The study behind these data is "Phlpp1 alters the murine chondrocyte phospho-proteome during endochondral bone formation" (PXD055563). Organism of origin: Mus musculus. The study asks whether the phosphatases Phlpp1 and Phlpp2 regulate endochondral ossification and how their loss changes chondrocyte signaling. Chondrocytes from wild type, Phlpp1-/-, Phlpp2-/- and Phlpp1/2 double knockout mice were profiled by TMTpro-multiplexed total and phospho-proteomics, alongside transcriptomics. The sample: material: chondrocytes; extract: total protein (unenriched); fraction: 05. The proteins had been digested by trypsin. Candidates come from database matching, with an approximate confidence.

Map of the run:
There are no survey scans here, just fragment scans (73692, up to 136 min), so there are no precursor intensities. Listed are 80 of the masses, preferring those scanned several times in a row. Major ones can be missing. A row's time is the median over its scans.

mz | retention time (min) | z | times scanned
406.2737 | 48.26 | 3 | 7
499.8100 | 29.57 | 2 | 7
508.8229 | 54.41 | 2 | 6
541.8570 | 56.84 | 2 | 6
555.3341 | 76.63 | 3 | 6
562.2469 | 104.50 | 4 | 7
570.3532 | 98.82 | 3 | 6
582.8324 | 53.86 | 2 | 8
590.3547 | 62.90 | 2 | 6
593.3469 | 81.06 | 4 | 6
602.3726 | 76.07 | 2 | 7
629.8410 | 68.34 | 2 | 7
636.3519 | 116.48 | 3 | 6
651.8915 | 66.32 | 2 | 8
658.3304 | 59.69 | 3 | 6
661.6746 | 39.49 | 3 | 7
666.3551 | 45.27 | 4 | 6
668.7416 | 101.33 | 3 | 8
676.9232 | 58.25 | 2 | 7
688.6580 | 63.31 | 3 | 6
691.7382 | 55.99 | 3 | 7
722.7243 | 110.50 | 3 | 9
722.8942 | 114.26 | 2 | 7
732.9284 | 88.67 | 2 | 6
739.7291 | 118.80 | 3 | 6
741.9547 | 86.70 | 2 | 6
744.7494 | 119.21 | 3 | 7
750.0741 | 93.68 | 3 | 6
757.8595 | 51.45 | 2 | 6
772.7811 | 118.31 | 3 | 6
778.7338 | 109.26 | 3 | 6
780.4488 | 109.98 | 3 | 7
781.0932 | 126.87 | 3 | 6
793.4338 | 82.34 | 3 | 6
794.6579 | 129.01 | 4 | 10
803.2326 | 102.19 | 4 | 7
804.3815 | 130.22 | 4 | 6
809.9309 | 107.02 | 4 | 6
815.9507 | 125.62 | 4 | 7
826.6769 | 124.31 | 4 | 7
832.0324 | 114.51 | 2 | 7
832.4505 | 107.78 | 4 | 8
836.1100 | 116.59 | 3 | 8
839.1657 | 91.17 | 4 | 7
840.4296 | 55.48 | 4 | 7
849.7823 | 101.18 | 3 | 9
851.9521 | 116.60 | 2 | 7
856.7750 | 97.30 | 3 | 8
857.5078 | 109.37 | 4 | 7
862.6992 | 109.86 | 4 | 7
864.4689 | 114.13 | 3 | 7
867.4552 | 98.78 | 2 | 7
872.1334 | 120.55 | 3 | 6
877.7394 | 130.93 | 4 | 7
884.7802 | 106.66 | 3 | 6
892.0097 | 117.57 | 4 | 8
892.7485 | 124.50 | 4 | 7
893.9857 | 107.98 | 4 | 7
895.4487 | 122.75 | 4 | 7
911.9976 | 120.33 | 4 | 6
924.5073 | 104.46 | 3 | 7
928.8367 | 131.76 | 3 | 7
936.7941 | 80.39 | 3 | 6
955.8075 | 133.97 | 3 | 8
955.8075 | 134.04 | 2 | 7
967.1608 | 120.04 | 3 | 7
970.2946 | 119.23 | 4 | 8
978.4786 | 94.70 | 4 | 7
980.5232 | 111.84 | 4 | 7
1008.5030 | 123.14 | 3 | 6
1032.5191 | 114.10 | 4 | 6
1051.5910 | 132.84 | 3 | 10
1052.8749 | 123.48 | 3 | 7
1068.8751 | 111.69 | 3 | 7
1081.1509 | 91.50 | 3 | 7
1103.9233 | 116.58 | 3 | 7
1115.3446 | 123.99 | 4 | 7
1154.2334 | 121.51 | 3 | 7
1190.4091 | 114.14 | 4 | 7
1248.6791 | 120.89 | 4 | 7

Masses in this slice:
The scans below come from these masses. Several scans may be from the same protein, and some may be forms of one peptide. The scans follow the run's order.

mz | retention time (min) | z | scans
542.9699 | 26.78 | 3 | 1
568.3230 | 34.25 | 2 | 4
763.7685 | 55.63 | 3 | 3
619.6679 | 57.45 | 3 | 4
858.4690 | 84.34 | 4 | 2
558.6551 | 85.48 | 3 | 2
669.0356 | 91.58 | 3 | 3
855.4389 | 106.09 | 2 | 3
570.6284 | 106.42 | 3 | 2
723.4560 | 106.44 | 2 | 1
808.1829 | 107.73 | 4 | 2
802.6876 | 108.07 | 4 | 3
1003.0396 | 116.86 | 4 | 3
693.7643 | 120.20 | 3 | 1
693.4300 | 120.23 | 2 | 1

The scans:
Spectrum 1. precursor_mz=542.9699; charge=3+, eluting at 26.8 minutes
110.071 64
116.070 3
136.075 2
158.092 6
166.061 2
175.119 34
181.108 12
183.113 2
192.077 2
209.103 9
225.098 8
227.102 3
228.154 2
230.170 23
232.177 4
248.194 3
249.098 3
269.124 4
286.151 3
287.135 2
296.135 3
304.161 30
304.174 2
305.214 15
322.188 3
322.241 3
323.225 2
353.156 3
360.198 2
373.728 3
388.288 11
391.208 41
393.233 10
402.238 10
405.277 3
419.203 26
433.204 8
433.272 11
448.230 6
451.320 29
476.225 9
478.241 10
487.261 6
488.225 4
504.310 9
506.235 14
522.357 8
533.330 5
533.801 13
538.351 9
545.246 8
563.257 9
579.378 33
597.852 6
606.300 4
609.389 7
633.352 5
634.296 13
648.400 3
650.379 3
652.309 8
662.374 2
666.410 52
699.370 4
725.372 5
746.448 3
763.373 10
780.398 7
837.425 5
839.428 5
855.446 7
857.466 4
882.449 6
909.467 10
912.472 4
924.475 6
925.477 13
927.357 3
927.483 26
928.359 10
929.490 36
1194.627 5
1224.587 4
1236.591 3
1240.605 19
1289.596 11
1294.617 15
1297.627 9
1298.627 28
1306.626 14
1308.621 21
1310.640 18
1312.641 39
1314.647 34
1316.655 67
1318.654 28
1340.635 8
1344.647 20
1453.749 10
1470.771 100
Peaks accounted for: {"175.12": "y1", "304.16": "y2", "433.20": "y3", "1194.63": "y7", "433.27": "b1", "504.31": "b2", "633.35": "b3", "533.33": "b4++", "597.85": "b5++", "662.37": "b6++", "158.09": "y1-NH3", "286.15": "y2-H2O", "287.14": "y2-NH3", "405.28": "a1", "305.21": "cleaved tag"}
Suggested sequence: [+304.2071]-QAEK[+304.2071]EEER - 90%
From: Polyribonucleotide 5'-hydroxyl-kinase Clp1 (Clp1, Q99LI9)

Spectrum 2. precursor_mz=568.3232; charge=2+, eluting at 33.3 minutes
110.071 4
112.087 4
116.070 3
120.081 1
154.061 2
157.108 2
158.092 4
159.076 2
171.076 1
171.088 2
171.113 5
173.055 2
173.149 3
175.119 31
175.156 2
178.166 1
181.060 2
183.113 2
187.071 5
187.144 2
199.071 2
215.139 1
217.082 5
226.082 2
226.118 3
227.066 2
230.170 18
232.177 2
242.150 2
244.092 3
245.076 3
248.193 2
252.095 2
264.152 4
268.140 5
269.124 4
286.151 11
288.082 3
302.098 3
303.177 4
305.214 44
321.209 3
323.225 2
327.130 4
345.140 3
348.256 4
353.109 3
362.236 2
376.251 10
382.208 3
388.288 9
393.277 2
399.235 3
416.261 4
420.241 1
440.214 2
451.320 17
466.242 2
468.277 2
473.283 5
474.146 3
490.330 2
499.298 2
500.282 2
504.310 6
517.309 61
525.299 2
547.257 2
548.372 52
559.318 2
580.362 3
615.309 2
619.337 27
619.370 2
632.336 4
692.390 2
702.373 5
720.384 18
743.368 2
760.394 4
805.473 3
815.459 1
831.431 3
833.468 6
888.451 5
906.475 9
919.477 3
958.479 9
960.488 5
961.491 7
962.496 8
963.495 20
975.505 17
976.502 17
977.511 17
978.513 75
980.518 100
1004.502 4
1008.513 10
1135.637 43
Peaks accounted for: {"175.12": "y1", "303.18": "y2", "416.26": "y3", "517.31": "y4", "632.34": "y5", "760.39": "y6", "376.25": "b1", "504.31": "b2", "619.34": "b3", "720.38": "b4", "833.47": "b5", "157.11": "y1-H2O", "158.09": "y1-NH3", "286.15": "y2-NH3", "399.24": "y3-NH3", "499.30": "y4-H2O", "500.28": "y4-NH3", "615.31": "y5-NH3", "743.37": "y6-NH3", "702.37": "b4-H2O", "815.46": "b5-H2O", "348.26": "a1", "692.39": "a4", "805.47": "a5", "559.32": "precursor-H2O++", "1135.64": "precursor", "327.13": "internal QDT-H2O", "345.14": "internal QDT", "112.09": "immonium R-NH3", "305.21": "cleaved tag"}
Suggested sequence: [+304.2071]-AQDTLQR - 99%
From: CCAAT/enhancer-binding protein gamma (Cebpg, P53568)

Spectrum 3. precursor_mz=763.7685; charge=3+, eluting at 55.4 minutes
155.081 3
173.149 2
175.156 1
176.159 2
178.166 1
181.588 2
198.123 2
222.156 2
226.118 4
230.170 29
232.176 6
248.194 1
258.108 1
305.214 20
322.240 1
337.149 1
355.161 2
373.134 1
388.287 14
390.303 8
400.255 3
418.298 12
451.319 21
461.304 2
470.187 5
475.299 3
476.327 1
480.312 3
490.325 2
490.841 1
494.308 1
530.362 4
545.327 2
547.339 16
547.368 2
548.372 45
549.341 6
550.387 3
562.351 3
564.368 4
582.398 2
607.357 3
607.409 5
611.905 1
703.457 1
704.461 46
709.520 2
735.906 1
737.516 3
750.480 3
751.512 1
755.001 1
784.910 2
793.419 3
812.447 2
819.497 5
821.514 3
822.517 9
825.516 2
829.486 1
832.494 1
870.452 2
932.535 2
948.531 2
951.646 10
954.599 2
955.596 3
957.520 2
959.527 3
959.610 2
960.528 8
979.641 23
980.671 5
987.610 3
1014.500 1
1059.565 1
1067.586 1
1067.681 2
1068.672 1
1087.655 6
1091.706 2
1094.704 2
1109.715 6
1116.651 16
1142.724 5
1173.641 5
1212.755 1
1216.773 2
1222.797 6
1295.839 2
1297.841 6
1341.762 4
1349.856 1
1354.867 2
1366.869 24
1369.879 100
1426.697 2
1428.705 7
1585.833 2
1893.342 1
Peaks accounted for: {"451.32": "y1", "550.39": "y2", "607.41": "y3", "704.46": "y4", "948.53": "y6", "1173.64": "y8", "737.52": "b1", "987.61": "b3", "494.31": "b3++", "1116.65": "b4", "607.36": "b5++", "1341.76": "b6", "735.91": "b7++", "1585.83": "b8", "793.42": "b8++", "870.45": "b10++", "1059.57": "y7-NH3", "784.91": "b8-NH3++", "709.52": "a1", "959.61": "a3", "337.15": "internal EPQ-H2O", "355.16": "internal EPQ", "373.13": "internal QED", "470.19": "internal PQED", "305.21": "cleaved tag"}
Suggested sequence: [+304.2071]-K[+304.2071]SYEPQEDPGVK[+304.2071] - 99%
From: Transaldolase (Taldo1, Q93092)

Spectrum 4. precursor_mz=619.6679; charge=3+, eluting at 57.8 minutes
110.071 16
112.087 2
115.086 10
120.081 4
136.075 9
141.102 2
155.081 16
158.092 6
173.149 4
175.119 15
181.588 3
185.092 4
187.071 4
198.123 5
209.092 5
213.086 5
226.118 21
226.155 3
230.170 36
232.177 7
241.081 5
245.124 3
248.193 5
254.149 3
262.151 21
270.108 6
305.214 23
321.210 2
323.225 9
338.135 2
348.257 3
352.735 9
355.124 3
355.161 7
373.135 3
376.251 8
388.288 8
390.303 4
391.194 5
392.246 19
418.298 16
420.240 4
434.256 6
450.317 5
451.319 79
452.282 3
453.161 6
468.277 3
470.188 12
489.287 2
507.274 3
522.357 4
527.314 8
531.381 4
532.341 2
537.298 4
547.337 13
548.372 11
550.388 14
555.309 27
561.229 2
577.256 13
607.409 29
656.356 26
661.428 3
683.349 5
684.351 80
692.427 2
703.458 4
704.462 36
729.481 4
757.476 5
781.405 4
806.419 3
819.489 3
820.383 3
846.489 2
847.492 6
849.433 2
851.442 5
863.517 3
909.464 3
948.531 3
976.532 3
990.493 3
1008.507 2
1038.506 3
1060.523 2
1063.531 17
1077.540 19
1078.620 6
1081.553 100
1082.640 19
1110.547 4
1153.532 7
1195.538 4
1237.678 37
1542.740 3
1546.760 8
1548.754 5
Relative to scan 3, the neutral mass is about 432.30 Da lighter. Recurring here: that scan's y1, y2, y3, y4 and y6. Shifted by that mass: that scan's b3 to 555.31 (b2 here), b4 to 684.35 (b3 here), b6 to 909.46 (b5 here), b8 to 1153.53 (b7 here).
Peaks accounted for: {"451.32": "y1", "550.39": "y2", "607.41": "y3", "704.46": "y4", "352.74": "y4++", "819.49": "y5", "948.53": "y6", "392.25": "b1", "555.31": "b2", "684.35": "b3", "781.41": "b4", "909.46": "b5", "1038.51": "b6", "1153.53": "b7", "537.30": "b2-H2O", "527.31": "a2", "656.36": "a3", "254.15": "internal PGV", "270.11": "internal DPG", "355.12": "internal QED-H2O", "355.16": "internal EPQ", "373.14": "internal QED", "470.19": "internal PQED", "136.08": "immonium Y", "305.21": "cleaved tag"}
Suggested sequence: [+304.2071]-SYEPQEDPGVK[+304.2071] - 99%
From: Transaldolase (Taldo1, Q93092)

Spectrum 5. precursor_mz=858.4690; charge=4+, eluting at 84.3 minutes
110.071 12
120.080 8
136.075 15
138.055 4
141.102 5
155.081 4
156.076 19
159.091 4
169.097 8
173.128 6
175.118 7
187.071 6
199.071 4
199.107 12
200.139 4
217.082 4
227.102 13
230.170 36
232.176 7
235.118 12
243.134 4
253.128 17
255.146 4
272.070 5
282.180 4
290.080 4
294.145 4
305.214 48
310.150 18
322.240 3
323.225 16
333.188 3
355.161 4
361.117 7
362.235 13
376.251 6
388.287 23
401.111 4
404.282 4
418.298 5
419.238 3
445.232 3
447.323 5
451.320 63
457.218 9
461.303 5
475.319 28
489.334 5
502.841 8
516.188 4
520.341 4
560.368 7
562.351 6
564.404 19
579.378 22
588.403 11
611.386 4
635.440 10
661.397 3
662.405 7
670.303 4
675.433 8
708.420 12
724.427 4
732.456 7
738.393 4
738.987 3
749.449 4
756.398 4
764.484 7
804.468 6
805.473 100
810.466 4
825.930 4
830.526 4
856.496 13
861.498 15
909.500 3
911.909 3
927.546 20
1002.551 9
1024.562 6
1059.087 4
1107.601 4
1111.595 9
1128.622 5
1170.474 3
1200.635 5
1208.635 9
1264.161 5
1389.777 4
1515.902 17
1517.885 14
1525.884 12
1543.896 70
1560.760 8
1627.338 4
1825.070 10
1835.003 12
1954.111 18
Peaks accounted for: {"451.32": "y1", "579.38": "y2", "708.42": "y3", "805.47": "y4", "362.24": "b1", "475.32": "b2", "588.40": "b3", "675.43": "b4", "732.46": "b5", "861.50": "b6", "1024.56": "b7", "1111.60": "b8", "1543.90": "b9", "856.50": "b11++", "1825.07": "b12", "1954.11": "b13", "1264.16": "b19++", "562.35": "y2-NH3", "1525.88": "b9-H2O", "447.32": "a2", "1515.90": "a9", "141.10": "internal PA-CO", "169.10": "internal PA", "187.07": "internal GE", "199.07": "internal ES-H2O", "199.11": "internal PE-CO", "217.08": "internal ES", "227.10": "internal PE", "243.13": "internal LE", "282.18": "internal PAL", "355.16": "internal PEQ", "520.34": "internal SK[+304.2071]", "136.08": "immonium Y", "305.21": "cleaved tag"}
Suggested sequence: [+304.2071]-GLLSGEYSK[+304.2071]PALESGDGEQVPEQK[+304.2071] - 99%
From: Ubiquitin carboxyl-terminal hydrolase 5 (Usp5, P56399)

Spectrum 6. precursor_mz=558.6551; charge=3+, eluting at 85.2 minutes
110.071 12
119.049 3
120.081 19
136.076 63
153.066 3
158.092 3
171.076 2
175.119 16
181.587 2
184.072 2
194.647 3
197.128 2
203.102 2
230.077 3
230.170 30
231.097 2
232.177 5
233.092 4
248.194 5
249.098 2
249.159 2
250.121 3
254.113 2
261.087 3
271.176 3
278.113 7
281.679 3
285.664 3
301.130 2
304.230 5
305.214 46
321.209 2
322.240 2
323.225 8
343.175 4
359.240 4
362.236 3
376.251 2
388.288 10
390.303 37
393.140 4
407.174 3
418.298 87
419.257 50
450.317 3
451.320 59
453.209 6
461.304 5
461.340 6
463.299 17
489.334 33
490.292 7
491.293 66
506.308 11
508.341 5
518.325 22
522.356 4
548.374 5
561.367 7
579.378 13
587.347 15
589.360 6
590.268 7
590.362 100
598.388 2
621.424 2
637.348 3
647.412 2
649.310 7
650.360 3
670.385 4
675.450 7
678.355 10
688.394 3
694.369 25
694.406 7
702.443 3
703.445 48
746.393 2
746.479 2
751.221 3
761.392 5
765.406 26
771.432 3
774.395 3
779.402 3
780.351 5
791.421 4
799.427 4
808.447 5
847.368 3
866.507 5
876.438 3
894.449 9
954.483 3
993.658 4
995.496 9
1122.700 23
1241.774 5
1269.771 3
Peaks accounted for: {"451.32": "y1", "579.38": "y2", "694.41": "y3", "808.45": "y4", "491.29": "b1", "590.36": "b2", "703.45": "b3", "866.51": "b4", "561.37": "y2-H2O", "281.68": "y2-NH3++", "791.42": "y4-NH3", "954.48": "y5-NH3", "463.30": "a1", "675.45": "a3", "393.14": "internal YND", "136.08": "immonium Y", "305.21": "cleaved tag"}
Suggested sequence: [+304.2071]-WVIYNDQK[+304.2071] - 99%
From: Ubiquitin carboxyl-terminal hydrolase 5 (Usp5, P56399)

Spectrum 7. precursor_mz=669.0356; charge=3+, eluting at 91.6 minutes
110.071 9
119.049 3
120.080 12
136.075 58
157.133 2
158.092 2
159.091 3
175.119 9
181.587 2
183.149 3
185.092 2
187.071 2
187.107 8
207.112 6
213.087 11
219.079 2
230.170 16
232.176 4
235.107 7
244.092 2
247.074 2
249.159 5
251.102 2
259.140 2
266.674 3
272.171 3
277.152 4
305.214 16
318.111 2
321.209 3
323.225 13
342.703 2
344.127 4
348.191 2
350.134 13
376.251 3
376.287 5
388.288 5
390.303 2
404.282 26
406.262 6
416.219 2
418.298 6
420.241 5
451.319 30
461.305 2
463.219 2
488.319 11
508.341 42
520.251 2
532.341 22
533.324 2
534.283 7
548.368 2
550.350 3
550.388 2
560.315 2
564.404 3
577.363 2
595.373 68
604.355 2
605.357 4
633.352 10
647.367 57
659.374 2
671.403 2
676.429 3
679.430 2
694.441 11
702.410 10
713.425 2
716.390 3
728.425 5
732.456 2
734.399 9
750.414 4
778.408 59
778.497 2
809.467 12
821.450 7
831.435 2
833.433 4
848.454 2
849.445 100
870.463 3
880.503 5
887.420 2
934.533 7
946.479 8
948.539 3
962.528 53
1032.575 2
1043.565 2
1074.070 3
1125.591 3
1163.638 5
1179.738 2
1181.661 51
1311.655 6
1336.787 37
Peaks accounted for: {"451.32": "y1", "508.34": "y2", "595.37": "y3", "694.44": "y4", "809.47": "y5", "880.50": "y6", "1043.57": "y7", "404.28": "b1", "532.34": "b2", "647.37": "b3", "778.41": "b4", "849.45": "b5", "962.53": "b6", "1125.59": "b7", "1311.66": "b9", "577.36": "y3-H2O", "676.43": "y4-H2O", "831.44": "b5-H2O", "376.29": "a1", "750.41": "a4", "821.45": "a5", "934.53": "a6", "187.07": "internal AD", "187.11": "internal VS", "207.11": "internal YA-CO", "219.08": "internal N[+0.9840]M-CO", "235.11": "internal YA", "244.09": "internal QN[+0.9840]", "247.07": "internal N[+0.9840]M", "249.16": "internal LY-CO", "277.15": "internal LY", "318.11": "internal N[+0.9840]MA", "348.19": "internal ALY", "350.13": "internal YAD", "463.22": "internal LYAD", "136.08": "immonium Y", "305.21": "cleaved tag"}
Suggested sequence: [+304.2071]-VQN[+0.9840]MALYADVSGK[+304.2071] - 99%
From: Translocon-associated protein subunit delta (Ssr4, Q62186)

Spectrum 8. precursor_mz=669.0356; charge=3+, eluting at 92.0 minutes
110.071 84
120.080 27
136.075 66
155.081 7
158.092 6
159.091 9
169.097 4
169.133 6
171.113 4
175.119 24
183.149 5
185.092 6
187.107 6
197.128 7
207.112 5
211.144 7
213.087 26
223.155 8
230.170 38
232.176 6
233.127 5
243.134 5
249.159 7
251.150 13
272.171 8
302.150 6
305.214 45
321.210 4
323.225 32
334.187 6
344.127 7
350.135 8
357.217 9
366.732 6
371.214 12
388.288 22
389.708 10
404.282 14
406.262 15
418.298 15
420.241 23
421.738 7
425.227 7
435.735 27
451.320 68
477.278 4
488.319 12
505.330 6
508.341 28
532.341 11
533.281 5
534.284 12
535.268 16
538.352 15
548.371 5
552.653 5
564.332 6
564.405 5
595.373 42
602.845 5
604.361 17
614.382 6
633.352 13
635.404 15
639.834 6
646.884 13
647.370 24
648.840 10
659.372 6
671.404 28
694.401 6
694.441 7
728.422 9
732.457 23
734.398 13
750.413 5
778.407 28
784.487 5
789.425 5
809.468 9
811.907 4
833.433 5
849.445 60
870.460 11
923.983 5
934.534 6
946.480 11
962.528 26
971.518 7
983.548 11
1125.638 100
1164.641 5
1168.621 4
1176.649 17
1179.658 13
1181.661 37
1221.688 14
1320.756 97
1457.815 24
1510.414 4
The same precursor as scan 7 and at about the same time. Recurring here: that scan's b4, b5, b6, y1, y2, y3, y4 and y5.
Peaks accounted for: {"451.32": "y1", "508.34": "y2", "595.37": "y3", "694.44": "y4", "809.47": "y5", "404.28": "b1", "532.34": "b2", "647.37": "b3", "778.41": "b4", "849.45": "b5", "962.53": "b6", "750.41": "a4", "934.53": "a6", "350.14": "internal YAD", "136.08": "immonium Y", "305.21": "cleaved tag"}
Suggested sequence: [+304.2071]-VQN[+0.9840]MALYADVSGK[+304.2071] - 99%
From: Translocon-associated protein subunit delta (Ssr4, Q62186)

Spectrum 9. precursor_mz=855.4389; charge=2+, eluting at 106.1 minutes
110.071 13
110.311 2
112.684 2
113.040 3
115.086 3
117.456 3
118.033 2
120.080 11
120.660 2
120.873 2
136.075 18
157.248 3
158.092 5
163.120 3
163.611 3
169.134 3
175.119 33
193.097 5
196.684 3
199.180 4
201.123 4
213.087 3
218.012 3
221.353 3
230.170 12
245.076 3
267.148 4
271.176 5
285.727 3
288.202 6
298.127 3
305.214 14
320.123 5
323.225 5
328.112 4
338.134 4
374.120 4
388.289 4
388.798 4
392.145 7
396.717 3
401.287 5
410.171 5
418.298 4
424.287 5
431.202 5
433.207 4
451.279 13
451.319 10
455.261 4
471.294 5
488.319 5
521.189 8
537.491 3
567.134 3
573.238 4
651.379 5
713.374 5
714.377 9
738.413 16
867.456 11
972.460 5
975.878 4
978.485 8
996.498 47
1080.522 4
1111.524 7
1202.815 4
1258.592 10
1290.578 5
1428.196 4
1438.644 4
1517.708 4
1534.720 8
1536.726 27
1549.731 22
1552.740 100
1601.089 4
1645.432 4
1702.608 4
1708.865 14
Peaks accounted for: {"175.12": "y1", "288.20": "y2", "401.29": "y3", "488.32": "y4", "651.38": "y5", "738.41": "y6", "867.46": "y7", "996.50": "y8", "1111.52": "y9", "1258.59": "y10", "714.38": "b3", "972.46": "b5", "158.09": "y1-NH3", "271.18": "y2-NH3", "471.29": "y4-NH3", "978.49": "y8-H2O", "424.29": "a1", "320.12": "internal SYS-H2O", "338.13": "internal SYS", "374.12": "internal DEE", "392.15": "internal FDE", "521.19": "internal FDEE", "120.08": "immonium F", "136.08": "immonium Y", "305.21": "cleaved tag"}
Suggested sequence: [+304.2071]-FFDEESYSLLR - 99%
From: Translocon-associated protein subunit delta (Ssr4, Q62186)

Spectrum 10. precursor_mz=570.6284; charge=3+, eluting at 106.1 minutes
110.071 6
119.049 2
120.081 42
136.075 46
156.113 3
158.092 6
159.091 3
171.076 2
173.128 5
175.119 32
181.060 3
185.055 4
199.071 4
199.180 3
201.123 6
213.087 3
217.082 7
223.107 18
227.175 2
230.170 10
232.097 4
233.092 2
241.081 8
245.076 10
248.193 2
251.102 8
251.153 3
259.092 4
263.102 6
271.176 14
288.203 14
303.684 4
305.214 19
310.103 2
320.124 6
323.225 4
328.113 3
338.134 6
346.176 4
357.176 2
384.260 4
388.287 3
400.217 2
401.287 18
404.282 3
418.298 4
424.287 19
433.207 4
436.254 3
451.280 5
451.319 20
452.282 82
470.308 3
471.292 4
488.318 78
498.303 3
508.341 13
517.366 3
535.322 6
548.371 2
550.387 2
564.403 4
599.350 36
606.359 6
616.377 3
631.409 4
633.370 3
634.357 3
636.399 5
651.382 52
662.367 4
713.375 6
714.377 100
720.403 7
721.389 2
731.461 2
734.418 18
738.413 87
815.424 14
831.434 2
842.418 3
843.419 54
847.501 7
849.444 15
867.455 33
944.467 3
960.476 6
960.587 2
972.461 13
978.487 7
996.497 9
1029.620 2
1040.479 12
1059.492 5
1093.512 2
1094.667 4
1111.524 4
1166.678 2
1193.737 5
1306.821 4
The same neutral mass as scan 9, in a different charge state and at about the same time. Recurring here: scan 9's y2, y3, y4, y5, y6, y7, y8 and y9.
Peaks accounted for: {"175.12": "y1", "288.20": "y2", "401.29": "y3", "488.32": "y4", "651.38": "y5", "738.41": "y6", "867.46": "y7", "996.50": "y8", "1111.52": "y9", "452.28": "b1", "599.35": "b2", "714.38": "b3", "843.42": "b4", "972.46": "b5", "1059.49": "b6", "158.09": "y1-NH3", "271.18": "y2-NH3", "384.26": "y3-NH3", "470.31": "y4-H2O", "471.29": "y4-NH3", "633.37": "y5-H2O", "634.36": "y5-NH3", "720.40": "y6-H2O", "721.39": "y6-NH3", "849.44": "y7-H2O", "978.49": "y8-H2O", "1093.51": "y9-H2O", "424.29": "a1", "815.42": "a4", "944.47": "a5", "173.13": "internal SL-CO", "199.07": "internal ES-H2O", "199.18": "internal LL-CO", "201.12": "internal SL", "217.08": "internal ES", "223.11": "internal SY-CO", "227.18": "internal LL", "233.09": "internal SY-H2O", "241.08": "internal EE-H2O", "245.08": "internal DE", "251.10": "internal SY", "259.09": "internal EE", "263.10": "internal FD", "320.12": "internal SYS-H2O", "338.13": "internal SYS", "120.08": "immonium F", "136.08": "immonium Y", "305.21": "cleaved tag"}
Suggested sequence: [+304.2071]-FFDEESYSLLR - 99%
From: Translocon-associated protein subunit delta (Ssr4, Q62186)

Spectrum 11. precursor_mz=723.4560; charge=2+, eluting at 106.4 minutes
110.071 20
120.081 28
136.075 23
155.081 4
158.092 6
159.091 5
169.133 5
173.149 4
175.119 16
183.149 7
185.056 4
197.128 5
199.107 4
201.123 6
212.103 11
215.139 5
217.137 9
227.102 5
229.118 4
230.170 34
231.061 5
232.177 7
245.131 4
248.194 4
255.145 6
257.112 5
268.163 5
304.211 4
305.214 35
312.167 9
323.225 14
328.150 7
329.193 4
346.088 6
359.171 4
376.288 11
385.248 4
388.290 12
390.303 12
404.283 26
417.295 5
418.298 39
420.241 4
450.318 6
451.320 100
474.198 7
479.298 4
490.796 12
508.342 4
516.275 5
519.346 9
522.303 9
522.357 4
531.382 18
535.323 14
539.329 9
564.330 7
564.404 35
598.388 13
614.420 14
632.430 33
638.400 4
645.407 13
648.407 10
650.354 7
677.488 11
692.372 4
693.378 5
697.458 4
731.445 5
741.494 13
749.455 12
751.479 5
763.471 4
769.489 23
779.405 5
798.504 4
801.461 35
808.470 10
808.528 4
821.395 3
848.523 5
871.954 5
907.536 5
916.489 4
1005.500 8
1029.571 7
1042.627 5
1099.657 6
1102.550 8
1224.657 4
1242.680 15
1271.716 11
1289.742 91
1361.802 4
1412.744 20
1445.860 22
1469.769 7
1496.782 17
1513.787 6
Peaks accounted for: {"451.32": "y1", "598.39": "y2", "697.46": "y3", "798.50": "y4", "1042.63": "y6", "404.28": "b1", "535.32": "b2", "648.41": "b3", "749.46": "b4", "848.52": "b5", "731.45": "b4-H2O", "376.29": "a1", "120.08": "immonium F", "305.21": "cleaved tag"}
Suggested sequence: [+304.2071]-VMLTVFK[+304.2071] - 99%
From: N-alpha-acetyltransferase 40 (Naa40, Q8VE10)
Another precursor seems to contribute: [+304.2071]-LLDYVPIGPR, 2+, precursor 723.94. Ions: y1 175.12, y3 329.19, b2 531.38, y5 539.33, y6 638.40, y7 801.46, y8 916.49, y9 1029.57

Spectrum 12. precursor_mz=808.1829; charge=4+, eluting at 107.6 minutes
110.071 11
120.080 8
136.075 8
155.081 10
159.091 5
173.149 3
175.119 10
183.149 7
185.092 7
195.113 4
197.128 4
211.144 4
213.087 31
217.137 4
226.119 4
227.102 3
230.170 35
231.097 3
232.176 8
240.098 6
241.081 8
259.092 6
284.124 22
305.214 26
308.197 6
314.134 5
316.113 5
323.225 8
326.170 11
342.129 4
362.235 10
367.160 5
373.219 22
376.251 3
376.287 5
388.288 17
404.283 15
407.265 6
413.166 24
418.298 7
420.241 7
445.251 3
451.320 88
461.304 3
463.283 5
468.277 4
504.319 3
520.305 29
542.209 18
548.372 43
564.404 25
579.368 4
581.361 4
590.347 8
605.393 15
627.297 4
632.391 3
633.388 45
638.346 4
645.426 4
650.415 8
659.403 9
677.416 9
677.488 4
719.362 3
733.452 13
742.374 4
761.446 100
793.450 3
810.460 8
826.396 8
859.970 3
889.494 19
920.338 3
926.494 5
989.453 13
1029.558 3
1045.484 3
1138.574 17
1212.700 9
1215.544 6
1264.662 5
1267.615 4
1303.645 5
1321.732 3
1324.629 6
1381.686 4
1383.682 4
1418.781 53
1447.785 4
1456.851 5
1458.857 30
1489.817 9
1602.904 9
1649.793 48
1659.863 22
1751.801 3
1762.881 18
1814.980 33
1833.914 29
Peaks accounted for: {"451.32": "y1", "548.37": "y2", "677.42": "y3", "889.49": "y5", "445.25": "y5++", "362.24": "b1", "463.28": "b2", "520.31": "b3", "633.39": "b4", "761.45": "b5", "1324.63": "b10", "1649.79": "b13", "1762.88": "b14", "1833.91": "b15", "659.40": "y3-H2O", "605.39": "a4", "733.45": "a5", "308.20": "internal PPL", "314.13": "internal TPD", "326.17": "internal LPD", "342.13": "internal PDE", "407.27": "internal PPLV", "305.21": "cleaved tag"}
Suggested sequence: [+304.2071]-GTGLQPGEEELPDIAPPLVTPDEPK[+304.2071] + a sodium ion in place of a proton (+21.982 Da) (site open) - 90%
From: Ubiquitin carboxyl-terminal hydrolase 5 (Usp5, P56399)

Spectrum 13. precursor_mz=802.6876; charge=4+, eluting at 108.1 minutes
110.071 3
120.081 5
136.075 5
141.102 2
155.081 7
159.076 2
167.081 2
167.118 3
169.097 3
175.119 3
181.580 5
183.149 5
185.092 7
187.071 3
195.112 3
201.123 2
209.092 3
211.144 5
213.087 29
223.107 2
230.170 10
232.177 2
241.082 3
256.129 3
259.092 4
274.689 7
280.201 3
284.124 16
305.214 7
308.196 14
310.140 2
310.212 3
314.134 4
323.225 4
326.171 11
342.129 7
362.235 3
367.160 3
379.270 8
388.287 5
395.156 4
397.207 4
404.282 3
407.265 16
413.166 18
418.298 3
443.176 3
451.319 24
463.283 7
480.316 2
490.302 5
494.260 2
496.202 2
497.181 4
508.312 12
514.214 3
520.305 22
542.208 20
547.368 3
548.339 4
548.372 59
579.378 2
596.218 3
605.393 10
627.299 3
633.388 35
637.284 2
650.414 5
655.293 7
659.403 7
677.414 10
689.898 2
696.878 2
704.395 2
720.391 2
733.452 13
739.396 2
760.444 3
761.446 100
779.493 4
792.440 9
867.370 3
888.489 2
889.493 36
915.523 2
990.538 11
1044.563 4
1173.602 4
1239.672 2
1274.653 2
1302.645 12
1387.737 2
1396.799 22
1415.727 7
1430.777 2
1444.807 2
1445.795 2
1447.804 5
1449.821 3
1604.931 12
Compared with scan 12, this peptide measures about 21.98 Da lighter. Shared peaks include scan 12's b2, b3, b4, b5, y1, y2, y3 and y5. Shifted by that mass: scan 12's b10 to 1302.65.
Peaks accounted for: {"451.32": "y1", "548.37": "y2", "274.69": "y2++", "677.41": "y3", "792.44": "y4", "889.49": "y5", "990.54": "y6", "1396.80": "y10", "362.24": "b1", "463.28": "b2", "520.31": "b3", "633.39": "b4", "761.45": "b5", "915.52": "b7", "1044.56": "b8", "1173.60": "b9", "1302.65": "b10", "1415.73": "b11", "659.40": "y3-H2O", "689.90": "y10-H2O++", "1449.82": "y11-H2O", "888.49": "y14-NH3++", "605.39": "a4", "733.45": "a5", "1274.65": "a10", "1387.74": "a11", "141.10": "internal AP-CO", "155.08": "internal PG", "159.08": "internal TG", "167.12": "internal PP-CO", "169.10": "internal AP", "183.15": "internal LP-CO", "185.09": "internal PD-CO", "187.07": "internal GE", "195.11": "internal PP", "201.12": "internal VT", "211.14": "internal LP", "213.09": "internal PD", "241.08": "internal EE-H2O", "259.09": "internal EE", "284.12": "internal PGE", "308.20": "internal PPL", "310.21": "internal PLV", "314.13": "internal TPD", "326.17": "internal LPD", "342.13": "internal PDE", "397.21": "internal PDIA", "407.27": "internal PPLV", "413.17": "internal PGEE", "443.18": "internal TPDE", "494.26": "internal PDIAP", "508.31": "internal PPLVT", "542.21": "internal PGEEE", "655.29": "internal PGEEEL", "305.21": "cleaved tag"}
Suggested sequence: [+304.2071]-GTGLQPGEEELPDIAPPLVTPDEPK[+304.2071] - 99%
From: Ubiquitin carboxyl-terminal hydrolase 5 (Usp5, P56399)

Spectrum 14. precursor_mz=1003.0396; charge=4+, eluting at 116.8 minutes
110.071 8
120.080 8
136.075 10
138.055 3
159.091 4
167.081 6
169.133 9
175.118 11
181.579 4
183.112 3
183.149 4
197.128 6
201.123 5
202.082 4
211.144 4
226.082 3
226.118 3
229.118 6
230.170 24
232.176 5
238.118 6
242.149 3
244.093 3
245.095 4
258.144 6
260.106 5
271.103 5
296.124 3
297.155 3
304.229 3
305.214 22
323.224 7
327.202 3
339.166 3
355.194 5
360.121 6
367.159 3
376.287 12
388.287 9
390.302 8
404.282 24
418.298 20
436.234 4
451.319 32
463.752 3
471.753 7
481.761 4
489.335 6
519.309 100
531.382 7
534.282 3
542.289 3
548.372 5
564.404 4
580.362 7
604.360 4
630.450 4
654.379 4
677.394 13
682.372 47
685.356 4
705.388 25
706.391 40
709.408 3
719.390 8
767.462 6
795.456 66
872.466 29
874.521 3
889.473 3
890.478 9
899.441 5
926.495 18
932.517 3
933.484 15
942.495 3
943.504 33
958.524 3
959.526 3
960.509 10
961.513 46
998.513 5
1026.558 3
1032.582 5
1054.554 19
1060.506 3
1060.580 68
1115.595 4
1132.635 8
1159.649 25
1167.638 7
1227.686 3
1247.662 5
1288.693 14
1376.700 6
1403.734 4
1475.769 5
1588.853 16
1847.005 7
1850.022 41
Peaks accounted for: {"451.32": "y1", "580.36": "y2", "709.41": "y3", "872.47": "y4", "1227.69": "y7", "404.28": "b1", "519.31": "b2", "682.37": "b3", "795.46": "b4", "926.50": "b5", "1054.55": "b6", "1167.64": "b7", "1247.66": "b8-NH3", "376.29": "a1", "654.38": "a3", "767.46": "a4", "1026.56": "a6", "360.12": "internal PM[+15.9949]D", "136.08": "immonium Y", "305.21": "cleaved tag"}
Suggested sequence: [+304.2071]-VDYIMQLPVPM[+15.9949]DAALNK[+304.2071]EELLEYEEK[+304.2071] - 99%
From: Ubiquitin carboxyl-terminal hydrolase 5 (Usp5, P56399)
Another precursor seems to contribute: [+304.2071]-ILVEDELSSPVVVFR, 2+, precursor 1003.58. Ions: y1 175.12, b2 531.38, b3 630.45, b5 874.52, y10 1132.64, y12 1376.70, y13 1475.77, y14 1588.85

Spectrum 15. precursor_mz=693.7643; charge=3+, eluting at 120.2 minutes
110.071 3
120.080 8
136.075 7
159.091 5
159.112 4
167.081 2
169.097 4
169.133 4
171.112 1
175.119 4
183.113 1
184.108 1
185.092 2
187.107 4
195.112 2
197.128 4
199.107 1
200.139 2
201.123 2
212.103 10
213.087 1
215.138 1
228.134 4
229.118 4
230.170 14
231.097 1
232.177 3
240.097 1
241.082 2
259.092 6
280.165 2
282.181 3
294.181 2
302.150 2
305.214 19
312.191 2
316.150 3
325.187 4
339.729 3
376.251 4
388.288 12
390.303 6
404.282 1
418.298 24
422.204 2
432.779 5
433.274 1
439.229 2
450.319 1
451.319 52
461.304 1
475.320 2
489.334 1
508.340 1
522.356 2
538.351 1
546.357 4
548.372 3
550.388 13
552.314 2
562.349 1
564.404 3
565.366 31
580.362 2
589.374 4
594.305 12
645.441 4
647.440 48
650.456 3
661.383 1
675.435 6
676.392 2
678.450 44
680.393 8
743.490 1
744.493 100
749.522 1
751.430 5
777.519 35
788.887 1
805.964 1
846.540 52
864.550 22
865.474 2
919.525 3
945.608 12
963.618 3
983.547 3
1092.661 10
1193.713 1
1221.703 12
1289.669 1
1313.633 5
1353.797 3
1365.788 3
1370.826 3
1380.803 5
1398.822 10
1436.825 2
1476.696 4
Peaks accounted for: {"451.32": "y1", "550.39": "y2", "647.44": "y3", "744.49": "y4", "418.30": "b1", "565.37": "b2", "678.45": "b3", "777.52": "b4", "864.55": "b5", "963.62": "b6", "1092.66": "b7", "1221.70": "b8", "846.54": "b5-H2O", "945.61": "b6-H2O", "390.30": "a1", "650.46": "a3", "749.52": "a4", "1193.71": "a8", "159.11": "internal VS-CO", "169.10": "internal VS-H2O", "169.13": "internal PV-CO", "187.11": "internal VS", "195.11": "internal PP", "197.13": "internal PV", "201.12": "internal VE-CO", "229.12": "internal VE", "231.10": "internal EE-CO", "241.08": "internal EE-H2O", "259.09": "internal EE", "294.18": "internal PPV", "316.15": "internal SVE", "120.08": "immonium F", "305.21": "cleaved tag"}
Suggested sequence: [+304.2071]-IFIVSVEELPPVK[+304.2071] with an M+1 precursor - 99%
From: Obscurin-like 1 (Obsl1, F7AGE9)

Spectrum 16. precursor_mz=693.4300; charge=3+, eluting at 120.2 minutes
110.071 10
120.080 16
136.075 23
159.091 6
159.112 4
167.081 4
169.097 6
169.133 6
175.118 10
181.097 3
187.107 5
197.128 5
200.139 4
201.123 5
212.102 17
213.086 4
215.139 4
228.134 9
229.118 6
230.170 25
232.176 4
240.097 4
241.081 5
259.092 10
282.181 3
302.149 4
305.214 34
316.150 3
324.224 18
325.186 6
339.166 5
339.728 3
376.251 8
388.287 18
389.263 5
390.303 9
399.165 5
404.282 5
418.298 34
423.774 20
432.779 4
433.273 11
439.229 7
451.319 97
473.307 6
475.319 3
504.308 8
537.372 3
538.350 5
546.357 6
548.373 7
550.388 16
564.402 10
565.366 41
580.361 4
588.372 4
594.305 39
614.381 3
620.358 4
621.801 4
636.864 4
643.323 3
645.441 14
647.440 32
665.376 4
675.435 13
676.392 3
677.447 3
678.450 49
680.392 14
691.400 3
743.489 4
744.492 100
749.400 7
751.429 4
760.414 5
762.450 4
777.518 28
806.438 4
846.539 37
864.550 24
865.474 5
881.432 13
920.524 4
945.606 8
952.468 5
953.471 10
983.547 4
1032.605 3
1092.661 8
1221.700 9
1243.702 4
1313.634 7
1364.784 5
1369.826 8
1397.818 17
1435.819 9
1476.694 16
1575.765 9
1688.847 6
Peaks accounted for: {"451.32": "y1", "550.39": "y2", "647.44": "y3", "324.22": "y3++", "744.49": "y4", "418.30": "b1", "565.37": "b2", "678.45": "b3", "777.52": "b4", "864.55": "b5", "1092.66": "b7", "1221.70": "b8", "846.54": "b5-H2O", "945.61": "b6-H2O", "390.30": "a1", "537.37": "a2", "159.11": "internal VS-CO", "169.10": "internal VS-H2O", "169.13": "internal PV-CO", "187.11": "internal VS", "197.13": "internal PV", "201.12": "internal VE-CO", "229.12": "internal VE", "241.08": "internal EE-H2O", "259.09": "internal EE", "316.15": "internal SVE", "120.08": "immonium F", "305.21": "cleaved tag"}
Suggested sequence: [+304.2071]-IFIVSVEELPPVK[+304.2071] - 99%
From: Obscurin-like 1 (Obsl1, F7AGE9)

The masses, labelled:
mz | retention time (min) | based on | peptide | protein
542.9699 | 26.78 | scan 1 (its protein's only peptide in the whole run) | [+304.2071]-QAEK[+304.2071]EEER | Clp1 (rests on one peptide)
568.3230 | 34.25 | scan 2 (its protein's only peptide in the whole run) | [+304.2071]-AQDTLQR | Cebpg (rests on one peptide)
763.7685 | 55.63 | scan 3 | [+304.2071]-K[+304.2071]SYEPQEDPGVK[+304.2071] | Taldo1
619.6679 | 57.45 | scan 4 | [+304.2071]-SYEPQEDPGVK[+304.2071] | Taldo1
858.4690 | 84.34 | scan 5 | [+304.2071]-GLLSGEYSK[+304.2071]PALESGDGEQVPEQK[+304.2071] | Usp5
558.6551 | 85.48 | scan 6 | [+304.2071]-WVIYNDQK[+304.2071] | Usp5
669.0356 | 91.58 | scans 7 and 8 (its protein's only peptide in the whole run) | [+304.2071]-VQN[+0.9840]MALYADVSGK[+304.2071] | Ssr4 (rests on one peptide)
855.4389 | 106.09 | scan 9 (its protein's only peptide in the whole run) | [+304.2071]-FFDEESYSLLR | Ssr4 (rests on one peptide)
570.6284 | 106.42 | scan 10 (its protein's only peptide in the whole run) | [+304.2071]-FFDEESYSLLR | Ssr4 (rests on one peptide)
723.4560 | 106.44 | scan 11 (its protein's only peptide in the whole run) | [+304.2071]-VMLTVFK[+304.2071] | Naa40 (rests on one peptide)
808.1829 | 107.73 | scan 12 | [+304.2071]-GTGLQPGEEELPDIAPPLVTPDEPK[+304.2071] with a sodium ion in place of a proton (+21.982 Da); the site is not settled | Usp5
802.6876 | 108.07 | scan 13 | [+304.2071]-GTGLQPGEEELPDIAPPLVTPDEPK[+304.2071] | Usp5
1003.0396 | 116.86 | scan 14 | [+304.2071]-VDYIMQLPVPM[+15.9949]DAALNK[+304.2071]EELLEYEEK[+304.2071] | Usp5
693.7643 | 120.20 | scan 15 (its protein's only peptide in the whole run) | [+304.2071]-IFIVSVEELPPVK[+304.2071] with an M+1 precursor | Obsl1 (rests on one peptide)
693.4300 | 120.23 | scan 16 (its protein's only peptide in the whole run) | [+304.2071]-IFIVSVEELPPVK[+304.2071] | Obsl1 (rests on one peptide)

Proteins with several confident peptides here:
- Scans 3 and 4: 2 peptides of Transaldolase (Taldo1, Q93092). These scans cover residues 204-215 of its 337 residues.
- Scans 5, 6, 12, 13 and 14: 4 peptides of Ubiquitin carboxyl-terminal hydrolase 5 (Usp5, P56399). These scans cover residues 383-406, 483-508, 604-628 and 829-836 of its 858 residues.
- Scans 7, 8, 9 and 10: 2 peptides of Translocon-associated protein subunit delta (Ssr4, Q62186). These scans cover residues 60-72 and 105-115 of its 172 residues.